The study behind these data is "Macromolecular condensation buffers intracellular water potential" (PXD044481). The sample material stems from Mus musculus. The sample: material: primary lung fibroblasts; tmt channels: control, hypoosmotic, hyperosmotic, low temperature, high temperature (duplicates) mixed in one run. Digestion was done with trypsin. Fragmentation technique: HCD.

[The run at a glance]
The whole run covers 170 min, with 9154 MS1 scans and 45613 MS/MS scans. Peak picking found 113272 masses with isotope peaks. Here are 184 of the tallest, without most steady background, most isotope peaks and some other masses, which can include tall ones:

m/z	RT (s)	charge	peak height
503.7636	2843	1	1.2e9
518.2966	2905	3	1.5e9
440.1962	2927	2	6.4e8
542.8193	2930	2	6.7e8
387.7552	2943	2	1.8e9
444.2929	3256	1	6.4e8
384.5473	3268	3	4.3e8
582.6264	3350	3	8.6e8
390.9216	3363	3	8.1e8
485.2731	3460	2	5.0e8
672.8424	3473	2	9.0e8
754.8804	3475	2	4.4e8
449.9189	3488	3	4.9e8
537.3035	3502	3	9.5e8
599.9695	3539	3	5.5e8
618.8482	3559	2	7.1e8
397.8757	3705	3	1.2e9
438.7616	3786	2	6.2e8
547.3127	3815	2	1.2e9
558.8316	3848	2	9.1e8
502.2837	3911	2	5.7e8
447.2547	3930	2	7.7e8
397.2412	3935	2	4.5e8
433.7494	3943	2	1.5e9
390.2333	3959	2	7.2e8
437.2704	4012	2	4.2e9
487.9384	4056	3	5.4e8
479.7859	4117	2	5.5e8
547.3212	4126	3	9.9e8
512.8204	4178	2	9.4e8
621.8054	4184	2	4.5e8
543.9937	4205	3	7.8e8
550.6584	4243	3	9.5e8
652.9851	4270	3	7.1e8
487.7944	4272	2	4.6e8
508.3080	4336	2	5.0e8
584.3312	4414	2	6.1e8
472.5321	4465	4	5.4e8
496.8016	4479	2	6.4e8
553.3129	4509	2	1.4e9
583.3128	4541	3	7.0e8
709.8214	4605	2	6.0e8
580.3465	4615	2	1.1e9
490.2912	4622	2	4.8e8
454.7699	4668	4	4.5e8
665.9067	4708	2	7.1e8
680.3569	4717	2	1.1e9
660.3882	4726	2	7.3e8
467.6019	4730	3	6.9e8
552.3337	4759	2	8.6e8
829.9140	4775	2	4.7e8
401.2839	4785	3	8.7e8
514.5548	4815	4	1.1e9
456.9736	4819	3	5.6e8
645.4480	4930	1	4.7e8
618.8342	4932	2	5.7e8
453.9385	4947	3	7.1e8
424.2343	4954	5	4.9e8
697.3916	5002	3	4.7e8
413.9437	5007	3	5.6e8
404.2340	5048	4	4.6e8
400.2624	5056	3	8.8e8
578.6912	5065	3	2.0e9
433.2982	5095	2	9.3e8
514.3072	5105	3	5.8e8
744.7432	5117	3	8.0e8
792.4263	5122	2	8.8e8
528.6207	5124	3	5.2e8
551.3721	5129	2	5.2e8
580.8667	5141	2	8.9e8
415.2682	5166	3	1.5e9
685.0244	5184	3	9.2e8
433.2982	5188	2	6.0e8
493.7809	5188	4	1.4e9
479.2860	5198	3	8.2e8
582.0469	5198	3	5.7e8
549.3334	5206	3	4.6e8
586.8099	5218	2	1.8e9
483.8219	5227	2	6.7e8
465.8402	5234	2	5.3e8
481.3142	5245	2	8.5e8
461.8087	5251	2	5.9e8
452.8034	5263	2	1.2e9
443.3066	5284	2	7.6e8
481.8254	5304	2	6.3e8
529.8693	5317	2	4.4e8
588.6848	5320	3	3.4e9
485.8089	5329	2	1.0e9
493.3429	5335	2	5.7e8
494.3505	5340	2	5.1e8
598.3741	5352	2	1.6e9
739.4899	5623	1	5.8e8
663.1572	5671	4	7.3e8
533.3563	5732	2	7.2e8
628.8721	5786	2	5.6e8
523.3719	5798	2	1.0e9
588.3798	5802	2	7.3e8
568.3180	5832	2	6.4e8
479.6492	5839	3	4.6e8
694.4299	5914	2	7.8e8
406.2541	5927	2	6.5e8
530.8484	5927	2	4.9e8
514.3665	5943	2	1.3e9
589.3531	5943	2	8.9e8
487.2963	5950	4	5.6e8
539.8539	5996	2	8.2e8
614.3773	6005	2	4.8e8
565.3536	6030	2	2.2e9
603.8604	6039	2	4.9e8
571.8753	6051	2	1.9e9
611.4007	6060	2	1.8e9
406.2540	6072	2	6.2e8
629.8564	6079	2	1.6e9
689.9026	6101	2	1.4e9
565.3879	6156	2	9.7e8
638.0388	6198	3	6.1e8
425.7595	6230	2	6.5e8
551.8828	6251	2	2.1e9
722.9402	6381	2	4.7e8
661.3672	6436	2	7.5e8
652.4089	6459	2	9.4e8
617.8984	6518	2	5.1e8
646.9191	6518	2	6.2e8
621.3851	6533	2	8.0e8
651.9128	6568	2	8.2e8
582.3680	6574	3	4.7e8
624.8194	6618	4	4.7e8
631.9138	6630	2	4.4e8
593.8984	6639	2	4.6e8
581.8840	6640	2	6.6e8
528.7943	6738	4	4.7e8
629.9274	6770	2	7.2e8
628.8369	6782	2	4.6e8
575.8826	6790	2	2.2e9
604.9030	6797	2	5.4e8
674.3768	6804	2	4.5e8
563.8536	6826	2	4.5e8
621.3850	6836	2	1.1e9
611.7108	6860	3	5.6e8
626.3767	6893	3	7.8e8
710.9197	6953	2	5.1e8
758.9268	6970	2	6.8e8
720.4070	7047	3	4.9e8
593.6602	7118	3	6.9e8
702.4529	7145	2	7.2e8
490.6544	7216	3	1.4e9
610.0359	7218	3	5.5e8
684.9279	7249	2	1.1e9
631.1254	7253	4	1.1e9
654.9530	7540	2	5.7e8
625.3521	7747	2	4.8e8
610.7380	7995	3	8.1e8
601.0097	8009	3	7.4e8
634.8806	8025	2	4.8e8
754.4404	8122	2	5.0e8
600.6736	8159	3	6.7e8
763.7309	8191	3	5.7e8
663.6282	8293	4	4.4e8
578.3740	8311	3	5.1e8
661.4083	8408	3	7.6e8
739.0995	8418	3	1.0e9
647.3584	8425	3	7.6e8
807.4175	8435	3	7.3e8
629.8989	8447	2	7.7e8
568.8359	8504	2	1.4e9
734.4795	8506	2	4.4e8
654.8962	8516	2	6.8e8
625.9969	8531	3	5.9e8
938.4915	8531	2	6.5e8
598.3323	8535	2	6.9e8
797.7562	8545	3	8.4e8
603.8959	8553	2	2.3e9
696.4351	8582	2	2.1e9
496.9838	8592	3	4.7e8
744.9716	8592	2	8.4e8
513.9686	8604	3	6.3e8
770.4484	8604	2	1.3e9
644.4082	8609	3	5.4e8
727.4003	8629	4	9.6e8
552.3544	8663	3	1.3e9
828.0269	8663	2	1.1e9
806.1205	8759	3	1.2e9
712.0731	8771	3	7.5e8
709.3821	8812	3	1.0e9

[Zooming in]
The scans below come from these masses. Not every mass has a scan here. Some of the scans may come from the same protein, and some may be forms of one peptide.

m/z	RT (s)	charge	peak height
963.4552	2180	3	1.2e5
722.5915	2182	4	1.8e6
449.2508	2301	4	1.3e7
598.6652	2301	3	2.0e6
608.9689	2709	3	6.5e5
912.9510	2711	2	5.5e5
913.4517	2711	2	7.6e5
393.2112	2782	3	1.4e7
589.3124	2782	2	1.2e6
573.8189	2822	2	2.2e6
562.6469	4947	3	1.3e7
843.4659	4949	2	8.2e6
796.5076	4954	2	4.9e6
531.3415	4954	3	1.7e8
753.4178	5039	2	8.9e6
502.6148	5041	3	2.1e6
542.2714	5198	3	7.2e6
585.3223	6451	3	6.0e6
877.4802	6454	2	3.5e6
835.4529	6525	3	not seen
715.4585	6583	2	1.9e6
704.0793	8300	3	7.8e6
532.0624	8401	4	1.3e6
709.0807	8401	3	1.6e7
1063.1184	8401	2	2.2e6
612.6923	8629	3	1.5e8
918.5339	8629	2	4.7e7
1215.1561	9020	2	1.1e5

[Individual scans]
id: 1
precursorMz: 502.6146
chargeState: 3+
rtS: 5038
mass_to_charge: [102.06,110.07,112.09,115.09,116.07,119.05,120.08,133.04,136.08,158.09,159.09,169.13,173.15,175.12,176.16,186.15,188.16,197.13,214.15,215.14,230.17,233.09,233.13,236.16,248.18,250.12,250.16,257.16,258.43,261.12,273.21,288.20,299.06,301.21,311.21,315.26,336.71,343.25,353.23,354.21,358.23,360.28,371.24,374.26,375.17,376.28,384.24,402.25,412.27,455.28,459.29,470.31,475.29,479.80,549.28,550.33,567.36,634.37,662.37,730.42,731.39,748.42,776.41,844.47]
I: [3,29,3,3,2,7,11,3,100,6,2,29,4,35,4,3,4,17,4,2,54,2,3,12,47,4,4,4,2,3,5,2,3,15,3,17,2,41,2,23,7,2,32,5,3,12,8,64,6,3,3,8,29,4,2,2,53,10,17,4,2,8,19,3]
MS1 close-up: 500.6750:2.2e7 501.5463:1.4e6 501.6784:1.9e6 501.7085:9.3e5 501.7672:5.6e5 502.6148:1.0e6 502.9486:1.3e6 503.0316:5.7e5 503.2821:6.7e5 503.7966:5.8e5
Rank 1: [+229.1629]-ATPYNYPVPVR
Est. probability: 99%
Source protein: NADH dehydrogenase [ubiquinone] 1 alpha subcomplex subunit 3 (Ndufa3, Q9CQ91)
Explained peaks: [(112.09, "Imm-R-NH3"), (136.08, "Imm-Y"), (158.09, "y1-NH3"), (169.13, "int. PV-CO"), (175.12, "y1"), (197.13, "int. PV"), (230.17, "cleaved tag"), (233.13, "int. PY-CO"), (257.16, "y2-NH3"), (261.12, "int. PY"), (273.21, "a1"), (301.21, "b1"), (353.23, "y3-H2O"), (354.21, "y3-NH3"), (371.24, "y3"), (374.26, "a2"), (375.17, "int. PYN"), (384.24, "b2-H2O"), (402.25, "b2"), (470.31, "y4"), (550.33, "y5-NH3"), (567.36, "y5"), (634.37, "a4"), (662.37, "b4"), (730.42, "y6"), (748.42, "a5"), (776.41, "b5"), (844.47, "y7")]

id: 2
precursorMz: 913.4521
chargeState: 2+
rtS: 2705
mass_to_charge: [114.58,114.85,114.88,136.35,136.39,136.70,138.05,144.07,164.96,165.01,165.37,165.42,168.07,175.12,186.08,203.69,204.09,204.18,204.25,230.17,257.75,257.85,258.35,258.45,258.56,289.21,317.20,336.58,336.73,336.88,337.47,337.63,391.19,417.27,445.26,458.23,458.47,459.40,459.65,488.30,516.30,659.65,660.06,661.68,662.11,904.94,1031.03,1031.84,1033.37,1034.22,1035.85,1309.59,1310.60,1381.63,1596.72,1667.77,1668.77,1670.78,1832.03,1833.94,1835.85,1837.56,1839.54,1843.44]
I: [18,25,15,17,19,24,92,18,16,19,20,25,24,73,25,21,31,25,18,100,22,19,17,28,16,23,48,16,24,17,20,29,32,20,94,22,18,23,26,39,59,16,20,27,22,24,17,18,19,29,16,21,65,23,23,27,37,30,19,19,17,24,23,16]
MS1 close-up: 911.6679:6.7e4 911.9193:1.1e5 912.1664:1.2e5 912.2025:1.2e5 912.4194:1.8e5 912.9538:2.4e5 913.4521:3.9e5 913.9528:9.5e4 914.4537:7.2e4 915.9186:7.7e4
Rank 1: [+229.1629]-SQAPNNTVTYESER isolated at M+1
Est. probability: 50%
Source protein: E3 ubiquitin-protein ligase RLIM (Rlim, Q9WTV7), if the peptide is right
Explained peaks: [(175.12, "y1"), (230.17, "cleaved tag"), (289.21, "a1"), (317.20, "b1"), (391.19, "y3"), (417.27, "a2"), (445.26, "b2"), (488.30, "a3"), (516.30, "b3"), (1309.59, "y11"), (1310.60, "y11 13C")]

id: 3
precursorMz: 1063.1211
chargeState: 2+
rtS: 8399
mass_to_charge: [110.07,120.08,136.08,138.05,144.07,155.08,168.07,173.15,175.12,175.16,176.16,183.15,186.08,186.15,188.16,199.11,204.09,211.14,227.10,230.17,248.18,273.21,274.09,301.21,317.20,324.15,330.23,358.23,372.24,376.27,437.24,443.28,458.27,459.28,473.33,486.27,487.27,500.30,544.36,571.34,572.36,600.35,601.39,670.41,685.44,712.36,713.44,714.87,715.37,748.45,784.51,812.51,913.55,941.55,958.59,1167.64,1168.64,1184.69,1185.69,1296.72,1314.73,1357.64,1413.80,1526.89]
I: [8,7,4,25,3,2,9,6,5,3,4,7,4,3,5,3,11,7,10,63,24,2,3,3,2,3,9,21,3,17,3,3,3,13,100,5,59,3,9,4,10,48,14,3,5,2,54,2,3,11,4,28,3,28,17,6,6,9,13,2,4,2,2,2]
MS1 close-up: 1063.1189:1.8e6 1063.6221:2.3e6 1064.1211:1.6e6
Rank 1: [+229.1629]-QEILVEPEPLFGAPK[+229.1629]
Est. probability: 99%
Source protein: UBX domain-containing protein 7 (Ubxn7, G5E8R8)
Explained peaks: [(120.08, "Imm-F"), (183.15, "int. PL-CO"), (199.11, "int. EP-CO"), (211.14, "int. PL"), (227.10, "int. EP"), (230.17, "cleaved tag"), (324.15, "int. PEP"), (330.23, "a1"), (358.23, "b1"), (376.27, "y1"), (437.24, "int. PEPL"), (459.28, "a2"), (473.33, "y2"), (486.27, "int. PLFGA"), (487.27, "b2"), (544.36, "y3"), (572.36, "a3"), (600.35, "b3"), (601.39, "y4"), (685.44, "a4"), (713.44, "b4"), (748.45, "y5"), (784.51, "a5"), (812.51, "b5"), (913.55, "a6"), (941.55, "b6"), (958.59, "y7"), (1167.64, "b8"), (1168.64, "b8 13C"), (1184.69, "y9"), (1185.69, "y9 13C")]

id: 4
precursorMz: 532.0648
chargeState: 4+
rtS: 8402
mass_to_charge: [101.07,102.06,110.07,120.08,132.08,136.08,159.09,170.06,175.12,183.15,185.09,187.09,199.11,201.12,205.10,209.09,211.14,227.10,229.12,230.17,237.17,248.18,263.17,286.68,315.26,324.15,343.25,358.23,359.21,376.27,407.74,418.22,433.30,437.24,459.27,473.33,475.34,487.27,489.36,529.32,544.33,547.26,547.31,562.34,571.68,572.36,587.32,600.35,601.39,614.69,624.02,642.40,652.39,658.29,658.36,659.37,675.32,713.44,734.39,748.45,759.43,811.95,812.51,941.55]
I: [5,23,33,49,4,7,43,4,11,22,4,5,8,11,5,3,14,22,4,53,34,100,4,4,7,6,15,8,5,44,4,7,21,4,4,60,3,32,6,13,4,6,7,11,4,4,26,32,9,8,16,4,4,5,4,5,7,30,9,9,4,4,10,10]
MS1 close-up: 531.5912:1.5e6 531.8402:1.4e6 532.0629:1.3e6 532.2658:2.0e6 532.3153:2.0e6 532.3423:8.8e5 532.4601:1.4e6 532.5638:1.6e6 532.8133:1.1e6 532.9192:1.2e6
Same neutral mass as scan 3, in a different charge state and at about the same time. Recurring here: scan 3's b2, b3, b4, b5, b6, y1, y2 and y5.
Rank 1: [+229.1629]-QEILVEPEPLFGAPK[+229.1629]
Est. probability: 99%
Source protein: UBX domain-containing protein 7 (Ubxn7, G5E8R8)
Explained peaks: [(101.07, "Imm-Q"), (102.06, "Imm-E"), (120.08, "Imm-F"), (230.17, "cleaved tag"), (237.17, "y2^2"), (324.15, "int. PEP"), (358.23, "b1"), (376.27, "y1"), (437.24, "int. PEPL"), (459.27, "a2"), (473.33, "y2"), (487.27, "b2"), (572.36, "a3"), (600.35, "b3"), (713.44, "b4"), (748.45, "y5"), (812.51, "b5"), (941.55, "b6")]

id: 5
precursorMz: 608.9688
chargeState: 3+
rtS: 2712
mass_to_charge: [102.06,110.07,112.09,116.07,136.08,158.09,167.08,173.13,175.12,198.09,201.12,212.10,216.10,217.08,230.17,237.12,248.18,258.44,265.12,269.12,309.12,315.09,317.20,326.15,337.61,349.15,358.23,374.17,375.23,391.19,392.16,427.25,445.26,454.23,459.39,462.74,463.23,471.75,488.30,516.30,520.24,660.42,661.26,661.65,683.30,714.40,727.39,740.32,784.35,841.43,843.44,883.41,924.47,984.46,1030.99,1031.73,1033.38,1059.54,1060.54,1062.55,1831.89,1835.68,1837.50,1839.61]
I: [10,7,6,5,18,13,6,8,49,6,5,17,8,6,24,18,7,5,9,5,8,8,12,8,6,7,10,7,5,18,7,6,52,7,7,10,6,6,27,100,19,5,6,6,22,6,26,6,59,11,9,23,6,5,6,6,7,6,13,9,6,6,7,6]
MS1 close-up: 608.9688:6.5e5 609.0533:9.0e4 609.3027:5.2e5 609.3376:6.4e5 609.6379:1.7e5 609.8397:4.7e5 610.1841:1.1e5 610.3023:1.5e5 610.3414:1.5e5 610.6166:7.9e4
Rank 1: [+229.1629]-SQAPNNTVTYESER
Est. probability: 99%
Source protein: E3 ubiquitin-protein ligase RLIM (Rlim, Q9WTV7)
Explained peaks: [(102.06, "Imm-E"), (112.09, "Imm-R-NH3"), (136.08, "Imm-Y"), (158.09, "y1-NH3"), (173.13, "int. TV-CO"), (175.12, "y1"), (198.09, "int. NT-H2O"), (201.12, "int. TV"), (212.10, "int. PN"), (216.10, "int. NT"), (217.08, "int. ES"), (230.17, "cleaved tag"), (237.12, "int. TY-CO"), (265.12, "int. TY"), (317.20, "b1"), (326.15, "int. PNN"), (374.17, "y3-NH3"), (391.19, "y3"), (427.25, "b2-H2O"), (445.26, "b2"), (488.30, "a3"), (516.30, "b3"), (520.24, "y4"), (683.30, "y5"), (727.39, "b5"), (784.35, "y6"), (841.43, "b6"), (883.41, "y7"), (924.47, "b7-H2O"), (984.46, "y8")]

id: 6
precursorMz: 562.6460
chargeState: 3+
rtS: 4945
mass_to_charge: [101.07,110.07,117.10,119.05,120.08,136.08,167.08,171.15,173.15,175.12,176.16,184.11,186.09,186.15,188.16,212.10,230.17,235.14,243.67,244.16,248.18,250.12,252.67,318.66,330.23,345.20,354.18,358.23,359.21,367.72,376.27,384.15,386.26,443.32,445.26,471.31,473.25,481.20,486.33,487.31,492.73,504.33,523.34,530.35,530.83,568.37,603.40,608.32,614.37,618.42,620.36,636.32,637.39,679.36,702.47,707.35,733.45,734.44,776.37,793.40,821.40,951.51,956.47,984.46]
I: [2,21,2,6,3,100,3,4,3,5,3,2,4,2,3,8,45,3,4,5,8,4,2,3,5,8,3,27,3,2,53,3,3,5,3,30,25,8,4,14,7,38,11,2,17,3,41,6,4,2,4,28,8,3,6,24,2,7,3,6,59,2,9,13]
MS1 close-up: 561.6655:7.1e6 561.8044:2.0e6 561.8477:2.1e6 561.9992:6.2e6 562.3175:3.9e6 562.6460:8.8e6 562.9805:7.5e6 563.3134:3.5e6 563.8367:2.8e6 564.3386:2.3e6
Rank 1: [+229.1629]-DQYANYVVQK[+229.1629]
Est. probability: 99%
Source protein: Pumilio homolog 1 (Pum1, Q80U78) (or a close relative)
Explained peaks: [(101.07, "Imm-Q"), (136.08, "Imm-Y"), (186.09, "int. AN"), (230.17, "cleaved tag"), (244.16, "y2-NH3^2"), (252.67, "y2^2"), (345.20, "b1"), (376.27, "y1"), (445.26, "a2"), (473.25, "b2"), (486.33, "y2-H2O"), (487.31, "y2-NH3"), (504.33, "y2"), (603.40, "y3"), (608.32, "a3"), (636.32, "b3"), (679.36, "a4"), (702.47, "y4"), (707.35, "b4"), (793.40, "a5"), (821.40, "b5"), (956.47, "a6"), (984.46, "b6")]

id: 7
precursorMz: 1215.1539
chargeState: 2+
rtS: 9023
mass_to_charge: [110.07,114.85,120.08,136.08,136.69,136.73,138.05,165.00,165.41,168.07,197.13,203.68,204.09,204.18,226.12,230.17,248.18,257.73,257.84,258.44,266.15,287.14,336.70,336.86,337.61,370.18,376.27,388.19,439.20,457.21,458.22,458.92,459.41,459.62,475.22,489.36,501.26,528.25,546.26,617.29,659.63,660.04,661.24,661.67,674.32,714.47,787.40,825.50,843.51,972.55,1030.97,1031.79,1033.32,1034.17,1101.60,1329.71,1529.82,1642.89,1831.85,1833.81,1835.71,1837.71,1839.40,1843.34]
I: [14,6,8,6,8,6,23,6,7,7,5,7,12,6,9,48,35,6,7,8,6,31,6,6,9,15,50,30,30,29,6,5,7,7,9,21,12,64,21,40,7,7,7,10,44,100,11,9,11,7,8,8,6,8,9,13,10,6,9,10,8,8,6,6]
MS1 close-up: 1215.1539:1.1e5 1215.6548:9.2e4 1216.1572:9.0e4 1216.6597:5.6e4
Rank 1: [+42.0106]-MITSAAGIISLLDEEEPQLK[+229.1629]
Est. probability: 99%
Source protein: 26S proteasome non-ATPase regulatory subunit 1 (Psmd1, Q3TXS7)
Explained peaks: [(226.12, "int. PQ"), (230.17, "cleaved tag"), (287.14, "b2"), (370.18, "b3-H2O"), (376.27, "y1"), (388.19, "b3"), (457.21, "b4-H2O"), (475.22, "b4"), (489.36, "y2"), (528.25, "b5-H2O"), (546.26, "b5"), (617.29, "b6"), (674.32, "b7"), (714.47, "y4"), (787.40, "b8"), (825.50, "y5-H2O"), (843.51, "y5"), (972.55, "y6"), (1101.60, "y7"), (1329.71, "y9"), (1529.82, "y11"), (1642.89, "y12")]

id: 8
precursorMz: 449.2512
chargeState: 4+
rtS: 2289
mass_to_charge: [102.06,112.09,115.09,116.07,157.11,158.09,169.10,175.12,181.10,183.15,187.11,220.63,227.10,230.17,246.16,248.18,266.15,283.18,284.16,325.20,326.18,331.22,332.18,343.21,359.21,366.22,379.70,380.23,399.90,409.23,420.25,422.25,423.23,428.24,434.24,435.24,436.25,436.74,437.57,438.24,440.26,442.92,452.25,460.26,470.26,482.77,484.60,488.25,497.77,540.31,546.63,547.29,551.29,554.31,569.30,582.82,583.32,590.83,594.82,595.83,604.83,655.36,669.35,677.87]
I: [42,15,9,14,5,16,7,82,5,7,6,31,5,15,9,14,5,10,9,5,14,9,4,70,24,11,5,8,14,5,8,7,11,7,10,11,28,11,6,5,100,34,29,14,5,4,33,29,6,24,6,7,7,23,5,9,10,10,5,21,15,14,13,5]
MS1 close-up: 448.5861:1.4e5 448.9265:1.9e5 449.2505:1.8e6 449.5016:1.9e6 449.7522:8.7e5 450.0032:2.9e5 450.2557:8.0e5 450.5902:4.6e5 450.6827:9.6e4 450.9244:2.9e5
Rank 1: [+229.1629]-EENRRPLTEPPAR
Est. probability: 99%
Source protein: UBX domain-containing protein 7 (Ubxn7, G5E8R8)
Explained peaks: [(102.06, "Imm-E"), (112.09, "Imm-R-NH3"), (157.11, "y1-H2O"), (158.09, "y1-NH3"), (169.10, "int. PA"), (175.12, "y1"), (220.63, "y4^2"), (227.10, "int. EP"), (230.17, "cleaved tag"), (246.16, "y2"), (266.15, "int. PPA"), (325.20, "y3-H2O"), (326.18, "y3-NH3"), (331.22, "a1"), (343.21, "y3"), (359.21, "b1"), (379.70, "b4^2"), (409.23, "b8^3"), (422.25, "y4-H2O"), (423.23, "y4-NH3"), (436.25, "y11^3"), (440.26, "y4"), (452.25, "b9^3"), (460.26, "a2"), (484.60, "b10^3"), (488.25, "b2"), (497.77, "b6-NH3^2"), (551.29, "y5-H2O"), (554.31, "b7-NH3^2"), (569.30, "y5"), (604.83, "b8-NH3^2"), (669.35, "b9-NH3^2"), (677.87, "b9^2")]

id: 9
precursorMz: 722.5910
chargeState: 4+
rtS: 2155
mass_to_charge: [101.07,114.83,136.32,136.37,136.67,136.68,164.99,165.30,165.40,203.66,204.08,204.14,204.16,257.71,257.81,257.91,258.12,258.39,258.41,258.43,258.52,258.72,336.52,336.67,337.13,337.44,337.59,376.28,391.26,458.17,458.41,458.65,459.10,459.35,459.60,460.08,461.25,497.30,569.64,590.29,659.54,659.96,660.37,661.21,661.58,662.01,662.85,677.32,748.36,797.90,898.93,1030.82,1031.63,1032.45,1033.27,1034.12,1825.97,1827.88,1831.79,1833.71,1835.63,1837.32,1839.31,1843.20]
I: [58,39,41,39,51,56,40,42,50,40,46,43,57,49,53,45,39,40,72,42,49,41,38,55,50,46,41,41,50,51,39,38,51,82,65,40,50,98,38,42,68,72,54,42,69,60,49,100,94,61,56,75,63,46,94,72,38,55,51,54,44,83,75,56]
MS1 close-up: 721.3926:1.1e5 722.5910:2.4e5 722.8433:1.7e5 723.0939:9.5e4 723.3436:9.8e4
Rank 1: [+229.1629]-GK[+229.1629]HPDGEEDGNSDQSQASEATGGR
Est. probability: 90%
Source protein: Melanoma-associated antigen D1 (Maged2, Q9ER67)
Explained peaks: [(101.07, "Imm-Q"), (391.26, "b3^2"), (461.25, "y5"), (497.30, "b5^2"), (590.29, "y6"), (677.32, "y7"), (748.36, "y8"), (797.90, "b11^2"), (898.93, "b13^2")]

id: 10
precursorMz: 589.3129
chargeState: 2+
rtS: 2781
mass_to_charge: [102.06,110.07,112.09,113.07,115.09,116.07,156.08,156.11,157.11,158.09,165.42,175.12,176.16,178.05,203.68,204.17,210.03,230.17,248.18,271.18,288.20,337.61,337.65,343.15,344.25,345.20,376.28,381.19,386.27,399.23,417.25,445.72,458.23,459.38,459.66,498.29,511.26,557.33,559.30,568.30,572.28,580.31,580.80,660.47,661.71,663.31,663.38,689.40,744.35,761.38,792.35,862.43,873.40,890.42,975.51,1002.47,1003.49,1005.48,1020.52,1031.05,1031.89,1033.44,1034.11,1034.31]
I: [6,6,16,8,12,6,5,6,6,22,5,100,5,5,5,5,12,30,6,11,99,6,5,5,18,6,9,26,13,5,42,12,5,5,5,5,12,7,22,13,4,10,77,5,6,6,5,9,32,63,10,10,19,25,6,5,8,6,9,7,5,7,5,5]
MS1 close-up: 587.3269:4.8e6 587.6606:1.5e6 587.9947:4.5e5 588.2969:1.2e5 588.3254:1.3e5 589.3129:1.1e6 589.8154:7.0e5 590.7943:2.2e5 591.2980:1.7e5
Rank 1: [+229.1629]-REMDELR
Est. probability: 99%
Source protein: Coiled-coil domain-containing protein 25 (Ccdc25, Q78PG9)
Explained peaks: [(102.06, "Imm-E"), (112.09, "Imm-R-NH3"), (157.11, "y1-H2O"), (158.09, "y1-NH3"), (175.12, "y1"), (230.17, "cleaved tag"), (271.18, "y2-NH3"), (288.20, "y2"), (381.19, "b4^2"), (386.27, "b1"), (399.23, "y3-H2O"), (417.25, "y3"), (445.72, "b5^2"), (498.29, "b2-NH3"), (580.31, "p-H2O^2"), (580.80, "p-NH3^2"), (663.31, "y5"), (744.35, "b4-NH3"), (761.38, "b4"), (792.35, "y6"), (862.43, "a5"), (873.40, "b5-NH3"), (890.42, "b5")]

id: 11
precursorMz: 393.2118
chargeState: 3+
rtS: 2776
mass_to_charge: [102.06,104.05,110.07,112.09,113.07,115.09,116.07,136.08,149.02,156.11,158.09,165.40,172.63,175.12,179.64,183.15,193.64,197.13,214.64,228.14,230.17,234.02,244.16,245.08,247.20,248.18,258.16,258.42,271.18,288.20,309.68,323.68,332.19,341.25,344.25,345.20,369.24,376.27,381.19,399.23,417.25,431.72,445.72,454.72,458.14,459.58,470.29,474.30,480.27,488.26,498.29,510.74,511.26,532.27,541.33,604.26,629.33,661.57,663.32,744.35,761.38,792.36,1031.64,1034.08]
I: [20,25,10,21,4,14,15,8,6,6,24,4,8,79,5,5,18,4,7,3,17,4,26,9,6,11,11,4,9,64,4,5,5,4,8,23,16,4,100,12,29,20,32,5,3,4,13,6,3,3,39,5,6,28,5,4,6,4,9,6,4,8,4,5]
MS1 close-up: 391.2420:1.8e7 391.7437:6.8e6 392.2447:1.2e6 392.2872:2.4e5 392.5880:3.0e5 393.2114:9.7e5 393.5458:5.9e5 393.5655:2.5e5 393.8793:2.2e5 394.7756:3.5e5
The same neutral mass as scan 10, in a different charge state and at about the same time. The peaks in common include scan 10's b4, b4^2, b5^2, y1, y2, y3, y5 and y6.
Rank 1: [+229.1629]-REMDELR
Est. probability: 99%
Source protein: Coiled-coil domain-containing protein 25 (Ccdc25, Q78PG9)
Explained peaks: [(102.06, "Imm-E"), (104.05, "Imm-M"), (112.09, "Imm-R-NH3"), (158.09, "y1-NH3"), (175.12, "y1"), (193.64, "b1^2"), (230.17, "cleaved tag"), (245.08, "int. DE"), (258.16, "b2^2"), (271.18, "y2-NH3"), (288.20, "y2"), (323.68, "b3^2"), (381.19, "b4^2"), (399.23, "y3-H2O"), (417.25, "y3"), (445.72, "b5^2"), (498.29, "b2-NH3"), (532.27, "y4"), (629.33, "b3-NH3"), (663.32, "y5"), (744.35, "b4-NH3"), (761.38, "b4"), (792.36, "y6")]

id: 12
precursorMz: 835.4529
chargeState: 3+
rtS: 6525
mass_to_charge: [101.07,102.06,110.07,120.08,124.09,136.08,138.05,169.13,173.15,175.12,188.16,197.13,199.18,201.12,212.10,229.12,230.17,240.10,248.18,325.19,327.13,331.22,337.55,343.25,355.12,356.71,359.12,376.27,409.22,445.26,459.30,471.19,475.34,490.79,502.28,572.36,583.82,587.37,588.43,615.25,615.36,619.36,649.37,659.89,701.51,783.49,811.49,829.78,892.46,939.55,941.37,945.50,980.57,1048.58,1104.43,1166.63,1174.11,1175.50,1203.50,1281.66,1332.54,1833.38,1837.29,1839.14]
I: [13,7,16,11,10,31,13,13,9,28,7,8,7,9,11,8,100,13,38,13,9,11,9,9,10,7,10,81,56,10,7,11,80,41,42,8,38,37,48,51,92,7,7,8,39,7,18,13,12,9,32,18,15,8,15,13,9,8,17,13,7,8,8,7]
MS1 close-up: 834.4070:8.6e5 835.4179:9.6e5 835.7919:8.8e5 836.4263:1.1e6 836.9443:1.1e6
Rank 1: [+229.1629]-TNGLPVQNGIDADVK[+229.1629]DFSR
Est. probability: 99%
Source protein: Pumilio homolog 1 (Pum1, Q80U78)
Explained peaks: [(101.07, "Imm-Q"), (120.08, "Imm-F"), (175.12, "y1"), (230.17, "cleaved tag"), (325.19, "int. PVQ"), (331.22, "b1"), (409.22, "y3"), (445.26, "b2"), (490.79, "y6^2"), (502.28, "b3"), (572.36, "int. DVK[+229.1629]"), (583.82, "y8^2"), (587.37, "a4"), (615.36, "b4"), (783.49, "a6"), (811.49, "b6"), (829.78, "p-NH3^3"), (939.55, "b7"), (945.50, "y15^2"), (980.57, "y6"), (1048.58, "b16^2"), (1166.63, "y8"), (1281.66, "y9")]

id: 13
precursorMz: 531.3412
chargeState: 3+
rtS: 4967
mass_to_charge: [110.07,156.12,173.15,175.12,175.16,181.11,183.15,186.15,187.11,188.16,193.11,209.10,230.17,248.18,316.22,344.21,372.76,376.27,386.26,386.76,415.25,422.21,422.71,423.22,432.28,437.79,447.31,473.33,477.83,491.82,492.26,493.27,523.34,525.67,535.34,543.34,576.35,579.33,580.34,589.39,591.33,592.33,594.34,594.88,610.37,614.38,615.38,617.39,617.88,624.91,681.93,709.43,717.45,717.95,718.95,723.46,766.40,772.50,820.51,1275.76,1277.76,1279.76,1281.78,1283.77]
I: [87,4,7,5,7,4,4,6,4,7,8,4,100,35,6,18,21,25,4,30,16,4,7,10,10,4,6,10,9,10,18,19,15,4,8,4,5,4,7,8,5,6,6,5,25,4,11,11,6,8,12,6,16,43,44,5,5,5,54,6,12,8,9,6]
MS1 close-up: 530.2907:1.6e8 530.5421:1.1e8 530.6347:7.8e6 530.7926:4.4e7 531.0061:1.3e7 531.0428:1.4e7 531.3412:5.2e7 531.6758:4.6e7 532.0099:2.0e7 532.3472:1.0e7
Rank 1: [+229.1629]-NAK[+229.1629]PLSFK[+229.1629]
Est. probability: 99%
Source protein: Peptidyl-prolyl cis-trans isomerase FKBP3 (Fkbp3, Q62446)
Explained peaks: [(230.17, "cleaved tag"), (316.22, "a1"), (344.21, "b1"), (376.27, "y1"), (386.76, "b3^2"), (415.25, "b2"), (491.82, "b5^2"), (523.34, "y2"), (525.67, "p-NH3^3"), (535.34, "b6^2"), (589.39, "y6^2"), (610.37, "y3"), (624.91, "y7^2"), (723.46, "y4"), (772.50, "b3"), (820.51, "y5")]

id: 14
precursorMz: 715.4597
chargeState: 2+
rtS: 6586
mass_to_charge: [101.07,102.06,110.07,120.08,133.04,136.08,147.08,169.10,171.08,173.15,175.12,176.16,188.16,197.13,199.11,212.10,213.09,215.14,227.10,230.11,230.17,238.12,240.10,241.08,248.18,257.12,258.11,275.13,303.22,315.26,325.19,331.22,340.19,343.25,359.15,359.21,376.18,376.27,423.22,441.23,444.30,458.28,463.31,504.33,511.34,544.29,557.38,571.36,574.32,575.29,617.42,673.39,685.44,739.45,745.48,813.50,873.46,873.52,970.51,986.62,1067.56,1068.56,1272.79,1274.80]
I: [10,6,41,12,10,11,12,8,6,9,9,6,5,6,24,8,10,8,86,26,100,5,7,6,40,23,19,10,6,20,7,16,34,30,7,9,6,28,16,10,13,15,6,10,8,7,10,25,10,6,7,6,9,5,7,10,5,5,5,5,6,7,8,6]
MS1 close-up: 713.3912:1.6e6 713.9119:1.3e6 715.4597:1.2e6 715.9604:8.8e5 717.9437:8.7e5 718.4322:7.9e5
Rank 1: [+229.1629]-TLLQQLQK[+229.1629]
Est. probability: 90%
Source protein: Cyclic AMP-responsive element-binding protein 3-like protein 1 (Creb3l1, Q9Z125) (or a close relative)
Explained peaks: [(101.07, "Imm-Q"), (230.17, "cleaved tag"), (303.22, "a1"), (331.22, "b1"), (376.27, "y1"), (444.30, "b2"), (504.33, "y2"), (557.38, "b3"), (617.42, "y3"), (685.44, "b4"), (745.48, "y4"), (813.50, "b5"), (986.62, "y6")]

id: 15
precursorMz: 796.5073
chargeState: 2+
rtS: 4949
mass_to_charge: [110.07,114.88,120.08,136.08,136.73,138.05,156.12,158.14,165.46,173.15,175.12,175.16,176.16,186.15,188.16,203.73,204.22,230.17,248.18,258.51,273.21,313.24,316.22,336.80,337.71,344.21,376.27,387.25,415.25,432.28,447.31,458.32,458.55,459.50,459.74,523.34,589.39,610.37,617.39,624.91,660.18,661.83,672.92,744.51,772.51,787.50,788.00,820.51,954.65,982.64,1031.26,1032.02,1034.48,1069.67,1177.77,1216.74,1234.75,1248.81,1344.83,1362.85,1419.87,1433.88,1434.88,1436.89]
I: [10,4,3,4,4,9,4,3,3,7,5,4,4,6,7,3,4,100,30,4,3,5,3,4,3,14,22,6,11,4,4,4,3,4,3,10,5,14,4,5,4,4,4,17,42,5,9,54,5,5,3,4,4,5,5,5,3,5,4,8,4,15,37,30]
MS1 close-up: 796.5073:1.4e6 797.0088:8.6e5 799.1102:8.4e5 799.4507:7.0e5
The same neutral mass as scan 13, in a different charge state and at about the same time. The peaks in common include scan 13's b2, b3, y1, y2, y3, y5, y6^2 and y7^2.
Rank 1: [+229.1629]-NAK[+229.1629]PLSFK[+229.1629]
Est. probability: 99%
Source protein: Peptidyl-prolyl cis-trans isomerase FKBP3 (Fkbp3, Q62446)
Explained peaks: [(120.08, "Imm-F"), (230.17, "cleaved tag"), (316.22, "a1"), (344.21, "b1"), (376.27, "y1"), (387.25, "a2"), (415.25, "b2"), (523.34, "y2"), (589.39, "y6^2"), (610.37, "y3"), (624.91, "y7^2"), (744.51, "a3"), (772.51, "b3"), (787.50, "p-H2O^2"), (788.00, "p-NH3^2"), (820.51, "y5"), (954.65, "a5"), (982.64, "b5"), (1069.67, "b6"), (1177.77, "y6"), (1216.74, "b7"), (1248.81, "y7")]

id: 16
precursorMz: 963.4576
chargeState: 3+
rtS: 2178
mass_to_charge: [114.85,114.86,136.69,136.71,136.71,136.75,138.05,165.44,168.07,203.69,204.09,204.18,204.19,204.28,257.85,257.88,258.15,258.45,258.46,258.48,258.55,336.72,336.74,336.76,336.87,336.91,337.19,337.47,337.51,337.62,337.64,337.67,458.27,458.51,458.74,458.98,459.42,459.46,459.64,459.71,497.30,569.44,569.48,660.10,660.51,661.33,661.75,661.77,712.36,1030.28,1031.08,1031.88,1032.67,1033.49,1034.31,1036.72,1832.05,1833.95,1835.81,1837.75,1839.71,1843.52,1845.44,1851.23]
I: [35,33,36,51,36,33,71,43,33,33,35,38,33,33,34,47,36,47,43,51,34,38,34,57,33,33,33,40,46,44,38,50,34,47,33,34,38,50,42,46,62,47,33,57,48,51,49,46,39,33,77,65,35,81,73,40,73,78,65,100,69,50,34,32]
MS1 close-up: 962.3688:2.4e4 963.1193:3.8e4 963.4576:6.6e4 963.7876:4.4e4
Rank 1: [+229.1629]-GK[+229.1629]HPDGEEDGNSDQSQASEATGGR isolated at M+1
Est. probability: 60%
Source protein: Melanoma-associated antigen D1 (Maged2, Q9ER67), if the peptide is right
Explained peaks: [(497.30, "b5^2"), (712.36, "b9^2"), (1837.75, "y18")]

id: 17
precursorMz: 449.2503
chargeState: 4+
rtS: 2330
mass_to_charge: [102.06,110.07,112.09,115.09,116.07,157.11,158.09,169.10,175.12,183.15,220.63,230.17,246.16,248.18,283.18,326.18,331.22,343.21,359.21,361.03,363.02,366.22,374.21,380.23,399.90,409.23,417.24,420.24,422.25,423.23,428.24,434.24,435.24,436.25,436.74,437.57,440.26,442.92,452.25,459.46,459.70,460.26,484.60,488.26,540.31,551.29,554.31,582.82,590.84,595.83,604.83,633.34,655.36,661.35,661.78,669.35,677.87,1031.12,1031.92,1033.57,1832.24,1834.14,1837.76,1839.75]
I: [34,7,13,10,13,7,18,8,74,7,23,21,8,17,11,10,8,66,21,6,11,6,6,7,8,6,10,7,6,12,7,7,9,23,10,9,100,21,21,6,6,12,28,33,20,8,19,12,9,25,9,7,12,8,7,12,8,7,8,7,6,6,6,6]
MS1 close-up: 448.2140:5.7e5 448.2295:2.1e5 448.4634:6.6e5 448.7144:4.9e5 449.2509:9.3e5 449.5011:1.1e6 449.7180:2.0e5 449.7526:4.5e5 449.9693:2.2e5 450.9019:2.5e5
The same precursor as scan 8. Shared peaks include that scan's b9^3, b10^3, y1, y2, y3, y4, y4^2 and y11^3.
Rank 1: [+229.1629]-EENRRPLTEPPAR
Est. probability: 99%
Source protein: UBX domain-containing protein 7 (Ubxn7, G5E8R8)
Explained peaks: [(102.06, "Imm-E"), (112.09, "Imm-R-NH3"), (157.11, "y1-H2O"), (158.09, "y1-NH3"), (169.10, "int. PA"), (175.12, "y1"), (220.63, "y4^2"), (230.17, "cleaved tag"), (246.16, "y2"), (326.18, "y3-NH3"), (331.22, "a1"), (343.21, "y3"), (359.21, "b1"), (409.23, "b8^3"), (422.25, "y4-H2O"), (423.23, "y4-NH3"), (436.25, "y11^3"), (440.26, "y4"), (452.25, "b9^3"), (460.26, "a2"), (484.60, "b10^3"), (488.26, "b2"), (551.29, "y5-H2O"), (554.31, "b7-NH3^2"), (604.83, "b8-NH3^2"), (669.35, "b9-NH3^2"), (677.87, "b9^2")]

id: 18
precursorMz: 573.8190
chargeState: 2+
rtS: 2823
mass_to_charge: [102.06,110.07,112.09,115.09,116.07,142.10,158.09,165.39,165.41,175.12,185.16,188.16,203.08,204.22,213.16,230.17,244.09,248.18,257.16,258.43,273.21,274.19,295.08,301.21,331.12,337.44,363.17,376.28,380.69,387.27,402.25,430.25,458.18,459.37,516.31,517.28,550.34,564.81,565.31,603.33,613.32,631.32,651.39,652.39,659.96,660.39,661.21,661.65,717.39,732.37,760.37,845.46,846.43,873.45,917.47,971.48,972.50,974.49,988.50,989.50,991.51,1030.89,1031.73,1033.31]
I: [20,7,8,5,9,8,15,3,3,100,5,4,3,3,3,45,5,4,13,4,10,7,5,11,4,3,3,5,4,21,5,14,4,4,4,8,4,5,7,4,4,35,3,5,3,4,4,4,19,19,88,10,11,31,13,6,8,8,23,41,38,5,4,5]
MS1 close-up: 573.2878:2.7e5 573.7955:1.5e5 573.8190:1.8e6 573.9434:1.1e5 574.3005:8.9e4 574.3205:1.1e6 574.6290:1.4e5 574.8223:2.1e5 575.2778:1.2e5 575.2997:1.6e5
Rank 1: [+229.1629]-AESNELVR
Est. probability: 99%
Source protein: Transmembrane prolyl 4-hydroxylase (P4htm, Q8BG58)
Explained peaks: [(102.06, "Imm-E"), (112.09, "Imm-R-NH3"), (158.09, "y1-NH3"), (175.12, "y1"), (185.16, "int. LV-CO"), (213.16, "int. LV"), (230.17, "cleaved tag"), (244.09, "int. NE"), (257.16, "y2-NH3"), (273.21, "a1"), (274.19, "y2"), (301.21, "b1"), (331.12, "int. ESN"), (387.27, "y3"), (402.25, "a2"), (430.25, "b2"), (516.31, "y4"), (517.28, "b3"), (564.81, "p-H2O^2"), (565.31, "p-NH3^2"), (603.33, "a4"), (631.32, "b4"), (717.39, "y6"), (732.37, "a5"), (760.37, "b5"), (845.46, "a6"), (846.43, "y7"), (873.45, "b6")]

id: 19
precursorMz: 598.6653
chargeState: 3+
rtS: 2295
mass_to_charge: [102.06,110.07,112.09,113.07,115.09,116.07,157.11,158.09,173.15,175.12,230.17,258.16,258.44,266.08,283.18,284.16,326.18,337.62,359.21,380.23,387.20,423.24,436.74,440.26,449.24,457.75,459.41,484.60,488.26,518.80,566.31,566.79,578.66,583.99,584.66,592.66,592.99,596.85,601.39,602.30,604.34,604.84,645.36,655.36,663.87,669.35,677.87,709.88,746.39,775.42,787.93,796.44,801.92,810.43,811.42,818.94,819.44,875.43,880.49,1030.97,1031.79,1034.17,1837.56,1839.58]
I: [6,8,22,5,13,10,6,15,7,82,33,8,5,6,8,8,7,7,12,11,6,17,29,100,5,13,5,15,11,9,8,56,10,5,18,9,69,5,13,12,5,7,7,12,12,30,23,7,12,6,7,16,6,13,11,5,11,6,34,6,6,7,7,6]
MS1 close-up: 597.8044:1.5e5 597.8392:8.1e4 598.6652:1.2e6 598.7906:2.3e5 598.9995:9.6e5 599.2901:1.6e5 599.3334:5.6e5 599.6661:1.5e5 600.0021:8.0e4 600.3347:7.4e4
Same neutral mass as scan 8, in a different charge state and at about the same time. Recurring here: scan 8's b1, b2, b9^2, y1 and y4.
Rank 1: [+229.1629]-EENRRPLTEPPAR
Est. probability: 99%
Source protein: UBX domain-containing protein 7 (Ubxn7, G5E8R8)
Explained peaks: [(102.06, "Imm-E"), (112.09, "Imm-R-NH3"), (157.11, "y1-H2O"), (158.09, "y1-NH3"), (175.12, "y1"), (230.17, "cleaved tag"), (326.18, "y3-NH3"), (359.21, "b1"), (423.24, "y4-NH3"), (440.26, "y4"), (449.24, "b5-NH3^2"), (457.75, "b5^2"), (488.26, "b2"), (518.80, "y9^2"), (592.66, "p-H2O^3"), (592.99, "p-NH3^3"), (596.85, "y10^2"), (602.30, "b3"), (604.34, "b8-H2O^2"), (604.84, "b8-NH3^2"), (645.36, "y11-NH3^2"), (669.35, "b9-NH3^2"), (677.87, "b9^2"), (709.88, "y12-NH3^2"), (801.92, "b12-NH3^2"), (810.43, "b12^2"), (880.49, "y8")]

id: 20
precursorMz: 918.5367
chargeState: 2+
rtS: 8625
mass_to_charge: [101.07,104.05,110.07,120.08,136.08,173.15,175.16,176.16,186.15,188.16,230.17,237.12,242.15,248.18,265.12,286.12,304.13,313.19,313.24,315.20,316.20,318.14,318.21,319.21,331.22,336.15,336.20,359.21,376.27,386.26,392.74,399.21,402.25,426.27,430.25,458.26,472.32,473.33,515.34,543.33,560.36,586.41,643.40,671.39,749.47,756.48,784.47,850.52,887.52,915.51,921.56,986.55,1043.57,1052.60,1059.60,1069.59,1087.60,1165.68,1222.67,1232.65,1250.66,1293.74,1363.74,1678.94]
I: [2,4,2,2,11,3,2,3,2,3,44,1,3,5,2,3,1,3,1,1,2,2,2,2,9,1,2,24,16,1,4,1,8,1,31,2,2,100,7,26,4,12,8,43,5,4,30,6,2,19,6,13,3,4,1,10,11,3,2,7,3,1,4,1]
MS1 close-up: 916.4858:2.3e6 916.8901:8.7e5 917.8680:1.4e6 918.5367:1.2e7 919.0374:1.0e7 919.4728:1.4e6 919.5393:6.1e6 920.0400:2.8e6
Rank 1: [+229.1629]-EALQLMATYLPK[+229.1629]
Est. probability: 99%
Source protein: 26S proteasome non-ATPase regulatory subunit 1 (Psmd1, Q3TXS7)
Explained peaks: [(101.07, "Imm-Q"), (104.05, "Imm-M"), (136.08, "Imm-Y"), (230.17, "cleaved tag"), (237.12, "int. TY-CO"), (242.15, "int. LQ"), (265.12, "int. TY"), (286.12, "int. MAT-H2O"), (304.13, "int. MAT"), (313.19, "int. ALQ"), (318.14, "int. ATY-H2O"), (331.22, "a1"), (336.15, "int. ATY"), (359.21, "b1"), (376.27, "y1"), (402.25, "a2"), (426.27, "int. ALQL"), (430.25, "b2"), (473.33, "y2"), (515.34, "a3"), (543.33, "b3"), (586.41, "y3"), (643.40, "a4"), (671.39, "b4"), (749.47, "y4"), (756.48, "a5"), (784.47, "b5"), (850.52, "y5"), (887.52, "a6"), (915.51, "b6"), (921.56, "y6"), (986.55, "b7"), (1052.60, "y7"), (1059.60, "a8"), (1069.59, "b8-H2O"), (1087.60, "b8"), (1165.68, "y8"), (1222.67, "a9"), (1232.65, "b9-H2O"), (1250.66, "b9"), (1293.74, "y9"), (1363.74, "b10")]

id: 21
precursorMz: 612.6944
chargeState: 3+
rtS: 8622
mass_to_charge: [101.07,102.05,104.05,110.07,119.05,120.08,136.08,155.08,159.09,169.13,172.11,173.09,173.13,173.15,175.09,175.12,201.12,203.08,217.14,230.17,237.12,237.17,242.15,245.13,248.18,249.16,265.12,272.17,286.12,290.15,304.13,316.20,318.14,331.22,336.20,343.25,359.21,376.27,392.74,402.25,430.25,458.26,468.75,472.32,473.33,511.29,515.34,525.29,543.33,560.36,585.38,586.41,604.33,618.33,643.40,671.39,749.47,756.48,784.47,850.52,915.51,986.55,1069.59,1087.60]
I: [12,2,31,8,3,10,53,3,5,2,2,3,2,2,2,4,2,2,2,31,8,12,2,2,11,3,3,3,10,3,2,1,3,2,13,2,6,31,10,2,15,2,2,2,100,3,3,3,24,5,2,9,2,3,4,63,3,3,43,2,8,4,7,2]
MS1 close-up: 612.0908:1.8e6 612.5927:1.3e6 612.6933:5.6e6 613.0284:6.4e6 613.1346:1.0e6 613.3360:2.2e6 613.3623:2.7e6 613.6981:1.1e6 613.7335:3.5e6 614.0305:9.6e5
Same neutral mass as scan 20, in a different charge state and at about the same time. Recurring here: scan 20's b6, b7, b8, y1, y2, y3, y4 and y5.
Rank 1: [+229.1629]-EALQLMATYLPK[+229.1629]
Est. probability: 99%
Source protein: 26S proteasome non-ATPase regulatory subunit 1 (Psmd1, Q3TXS7)
Explained peaks: [(101.07, "Imm-Q"), (102.05, "Imm-E"), (104.05, "Imm-M"), (136.08, "Imm-Y"), (155.08, "int. AT-H2O"), (173.09, "int. AT"), (175.09, "int. MA-CO"), (203.08, "int. MA"), (217.14, "int. LM-CO"), (230.17, "cleaved tag"), (237.12, "int. TY-CO"), (237.17, "y2^2"), (242.15, "int. LQ"), (245.13, "int. LM"), (265.12, "int. TY"), (286.12, "int. MAT-H2O"), (304.13, "int. MAT"), (331.22, "a1"), (359.21, "b1"), (376.27, "y1"), (402.25, "a2"), (430.25, "b2"), (473.33, "y2"), (515.34, "a3"), (543.33, "b3"), (586.41, "y3"), (671.39, "b4"), (749.47, "y4"), (756.48, "a5"), (784.47, "b5"), (850.52, "y5"), (915.51, "b6"), (986.55, "b7"), (1069.59, "b8-H2O"), (1087.60, "b8")]

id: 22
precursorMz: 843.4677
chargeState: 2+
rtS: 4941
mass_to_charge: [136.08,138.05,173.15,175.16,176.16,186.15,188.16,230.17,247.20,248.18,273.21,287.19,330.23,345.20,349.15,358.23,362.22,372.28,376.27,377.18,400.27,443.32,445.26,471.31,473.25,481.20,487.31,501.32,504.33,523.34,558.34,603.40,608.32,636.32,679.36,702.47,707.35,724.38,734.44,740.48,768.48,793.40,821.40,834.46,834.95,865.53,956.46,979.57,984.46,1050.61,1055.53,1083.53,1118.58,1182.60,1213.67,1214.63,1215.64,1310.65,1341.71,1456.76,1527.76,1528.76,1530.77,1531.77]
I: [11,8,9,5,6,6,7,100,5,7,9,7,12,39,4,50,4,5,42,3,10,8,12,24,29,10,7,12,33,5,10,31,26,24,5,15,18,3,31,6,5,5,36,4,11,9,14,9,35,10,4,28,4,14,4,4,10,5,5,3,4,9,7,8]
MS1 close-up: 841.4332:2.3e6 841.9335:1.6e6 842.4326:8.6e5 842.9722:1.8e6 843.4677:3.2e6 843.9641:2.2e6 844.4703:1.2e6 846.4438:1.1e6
Same neutral mass as scan 6, at another charge and at about the same time. The peaks in common include that scan's b3, b4, b5, b6, y1, y2, y3 and y4.
Rank 1: [+229.1629]-DQYANYVVQK[+229.1629]
Est. probability: 99%
Source protein: Pumilio homolog 1 (Pum1, Q80U78) (or a close relative)
Explained peaks: [(136.08, "Imm-Y"), (230.17, "cleaved tag"), (345.20, "b1"), (349.15, "int. YAN"), (376.27, "y1"), (377.18, "int. NYV"), (445.26, "a2"), (473.25, "b2"), (487.31, "y2-NH3"), (504.33, "y2"), (603.40, "y3"), (608.32, "a3"), (636.32, "b3"), (679.36, "a4"), (702.47, "y4"), (707.35, "b4"), (793.40, "a5"), (821.40, "b5"), (834.46, "p-H2O^2"), (834.95, "p-NH3^2"), (865.53, "y5"), (956.46, "a6"), (979.57, "y6"), (984.46, "b6"), (1050.61, "y7"), (1055.53, "a7"), (1083.53, "b7"), (1182.60, "b8"), (1213.67, "y8"), (1310.65, "b9")]

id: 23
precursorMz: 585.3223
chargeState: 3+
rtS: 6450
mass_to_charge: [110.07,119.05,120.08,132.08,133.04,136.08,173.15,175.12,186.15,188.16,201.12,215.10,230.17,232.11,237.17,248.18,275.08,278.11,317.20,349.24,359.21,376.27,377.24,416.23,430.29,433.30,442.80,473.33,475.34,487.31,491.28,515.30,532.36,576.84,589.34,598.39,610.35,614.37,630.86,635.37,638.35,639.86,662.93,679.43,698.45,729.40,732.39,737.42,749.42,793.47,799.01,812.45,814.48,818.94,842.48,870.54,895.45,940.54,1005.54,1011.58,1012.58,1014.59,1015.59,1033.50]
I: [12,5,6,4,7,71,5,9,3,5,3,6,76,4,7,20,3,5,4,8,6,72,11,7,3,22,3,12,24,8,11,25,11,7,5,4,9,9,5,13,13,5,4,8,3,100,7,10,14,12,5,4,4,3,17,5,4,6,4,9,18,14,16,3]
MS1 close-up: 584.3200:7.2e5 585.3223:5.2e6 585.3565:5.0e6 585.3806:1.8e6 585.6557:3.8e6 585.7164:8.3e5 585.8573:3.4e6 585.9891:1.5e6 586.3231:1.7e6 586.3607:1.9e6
Rank 1: [+229.1629]-EGVVDIYNC[+57.0215]VK[+229.1629]
Est. probability: 99%
Source protein: Receptor-type tyrosine-protein phosphatase kappa (Ptprk, P35822) (or a close relative)
Explained peaks: [(133.04, "Imm-C(cam)"), (136.08, "Imm-Y"), (215.10, "int. VD"), (230.17, "cleaved tag"), (275.08, "int. NC[+57.0215]"), (278.11, "int. YN"), (359.21, "b1"), (376.27, "y1"), (416.23, "b2"), (475.34, "y2"), (487.31, "a3"), (515.30, "b3"), (614.37, "b4"), (635.37, "y3"), (729.40, "b5"), (732.39, "y4-NH3"), (749.42, "y4"), (814.48, "a6"), (842.48, "b6"), (895.45, "y5-NH3"), (1005.54, "b7")]

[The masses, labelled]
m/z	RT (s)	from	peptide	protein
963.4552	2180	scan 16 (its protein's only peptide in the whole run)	[+229.1629]-GK[+229.1629]HPDGEEDGNSDQSQASEATGGR isolated at M+1 (uncertain)	Maged2, if the peptide is right (rests on one peptide)
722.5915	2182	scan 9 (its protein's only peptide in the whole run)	[+229.1629]-GK[+229.1629]HPDGEEDGNSDQSQASEATGGR	Maged2 (rests on one peptide)
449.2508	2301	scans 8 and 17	[+229.1629]-EENRRPLTEPPAR	Ubxn7
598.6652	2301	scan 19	[+229.1629]-EENRRPLTEPPAR	Ubxn7
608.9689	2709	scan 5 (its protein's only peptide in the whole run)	[+229.1629]-SQAPNNTVTYESER	Rlim (rests on one peptide)
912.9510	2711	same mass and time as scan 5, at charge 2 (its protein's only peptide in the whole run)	[+229.1629]-SQAPNNTVTYESER	Rlim (rests on one peptide)
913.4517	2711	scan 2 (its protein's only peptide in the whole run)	[+229.1629]-SQAPNNTVTYESER isolated at M+1 (only a guess)	Rlim, if the peptide is right (rests on one peptide)
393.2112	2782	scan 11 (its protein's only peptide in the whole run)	[+229.1629]-REMDELR	Ccdc25 (rests on one peptide)
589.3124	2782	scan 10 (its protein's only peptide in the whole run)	[+229.1629]-REMDELR	Ccdc25 (rests on one peptide)
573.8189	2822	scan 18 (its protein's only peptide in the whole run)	[+229.1629]-AESNELVR	P4htm (rests on one peptide)
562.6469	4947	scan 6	[+229.1629]-DQYANYVVQK[+229.1629]	Pum1 (or a close relative)
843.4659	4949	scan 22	[+229.1629]-DQYANYVVQK[+229.1629]	Pum1 (or a close relative)
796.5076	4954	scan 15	[+229.1629]-NAK[+229.1629]PLSFK[+229.1629]	Fkbp3
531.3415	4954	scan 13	[+229.1629]-NAK[+229.1629]PLSFK[+229.1629]	Fkbp3
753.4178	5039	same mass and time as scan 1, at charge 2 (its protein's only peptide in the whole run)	[+229.1629]-ATPYNYPVPVR	Ndufa3 (rests on one peptide)
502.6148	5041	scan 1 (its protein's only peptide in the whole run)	[+229.1629]-ATPYNYPVPVR	Ndufa3 (rests on one peptide)
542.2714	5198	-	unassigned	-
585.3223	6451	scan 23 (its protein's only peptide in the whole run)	[+229.1629]-EGVVDIYNC[+57.0215]VK[+229.1629]	Ptprk (or a close relative) (rests on one peptide)
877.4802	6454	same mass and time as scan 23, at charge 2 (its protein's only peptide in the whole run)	[+229.1629]-EGVVDIYNC[+57.0215]VK[+229.1629]	Ptprk (or a close relative) (rests on one peptide)
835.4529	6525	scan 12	[+229.1629]-TNGLPVQNGIDADVK[+229.1629]DFSR	Pum1
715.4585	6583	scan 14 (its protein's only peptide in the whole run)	[+229.1629]-TLLQQLQK[+229.1629]	Creb3l1 (or a close relative) (rests on one peptide)
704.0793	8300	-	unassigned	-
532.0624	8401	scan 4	[+229.1629]-QEILVEPEPLFGAPK[+229.1629]	Ubxn7
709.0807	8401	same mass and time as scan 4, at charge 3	[+229.1629]-QEILVEPEPLFGAPK[+229.1629]	Ubxn7
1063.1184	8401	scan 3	[+229.1629]-QEILVEPEPLFGAPK[+229.1629]	Ubxn7
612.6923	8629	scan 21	[+229.1629]-EALQLMATYLPK[+229.1629]	Psmd1
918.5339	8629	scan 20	[+229.1629]-EALQLMATYLPK[+229.1629]	Psmd1
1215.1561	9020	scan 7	[+42.0106]-MITSAAGIISLLDEEEPQLK[+229.1629]	Psmd1

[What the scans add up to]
- Scans 3, 4, 8, 17 and 19: 2 peptides of UBX domain-containing protein 7 (Ubxn7, G5E8R8). These scans cover residues 85-99 and 360-372 of its 489 residues.
- Scans 6, 12 and 22: 2 peptides of Pumilio homolog 1 (Pum1, Q80U78). These scans cover residues 279-297 and 1121-1130 of its 1189 residues. 1 of the peptides could also come from a close relative.
- Scans 7, 20 and 21: 2 peptides of 26S proteasome non-ATPase regulatory subunit 1 (Psmd1, Q3TXS7). These scans cover residues 1-20 and 418-429 of its 953 residues.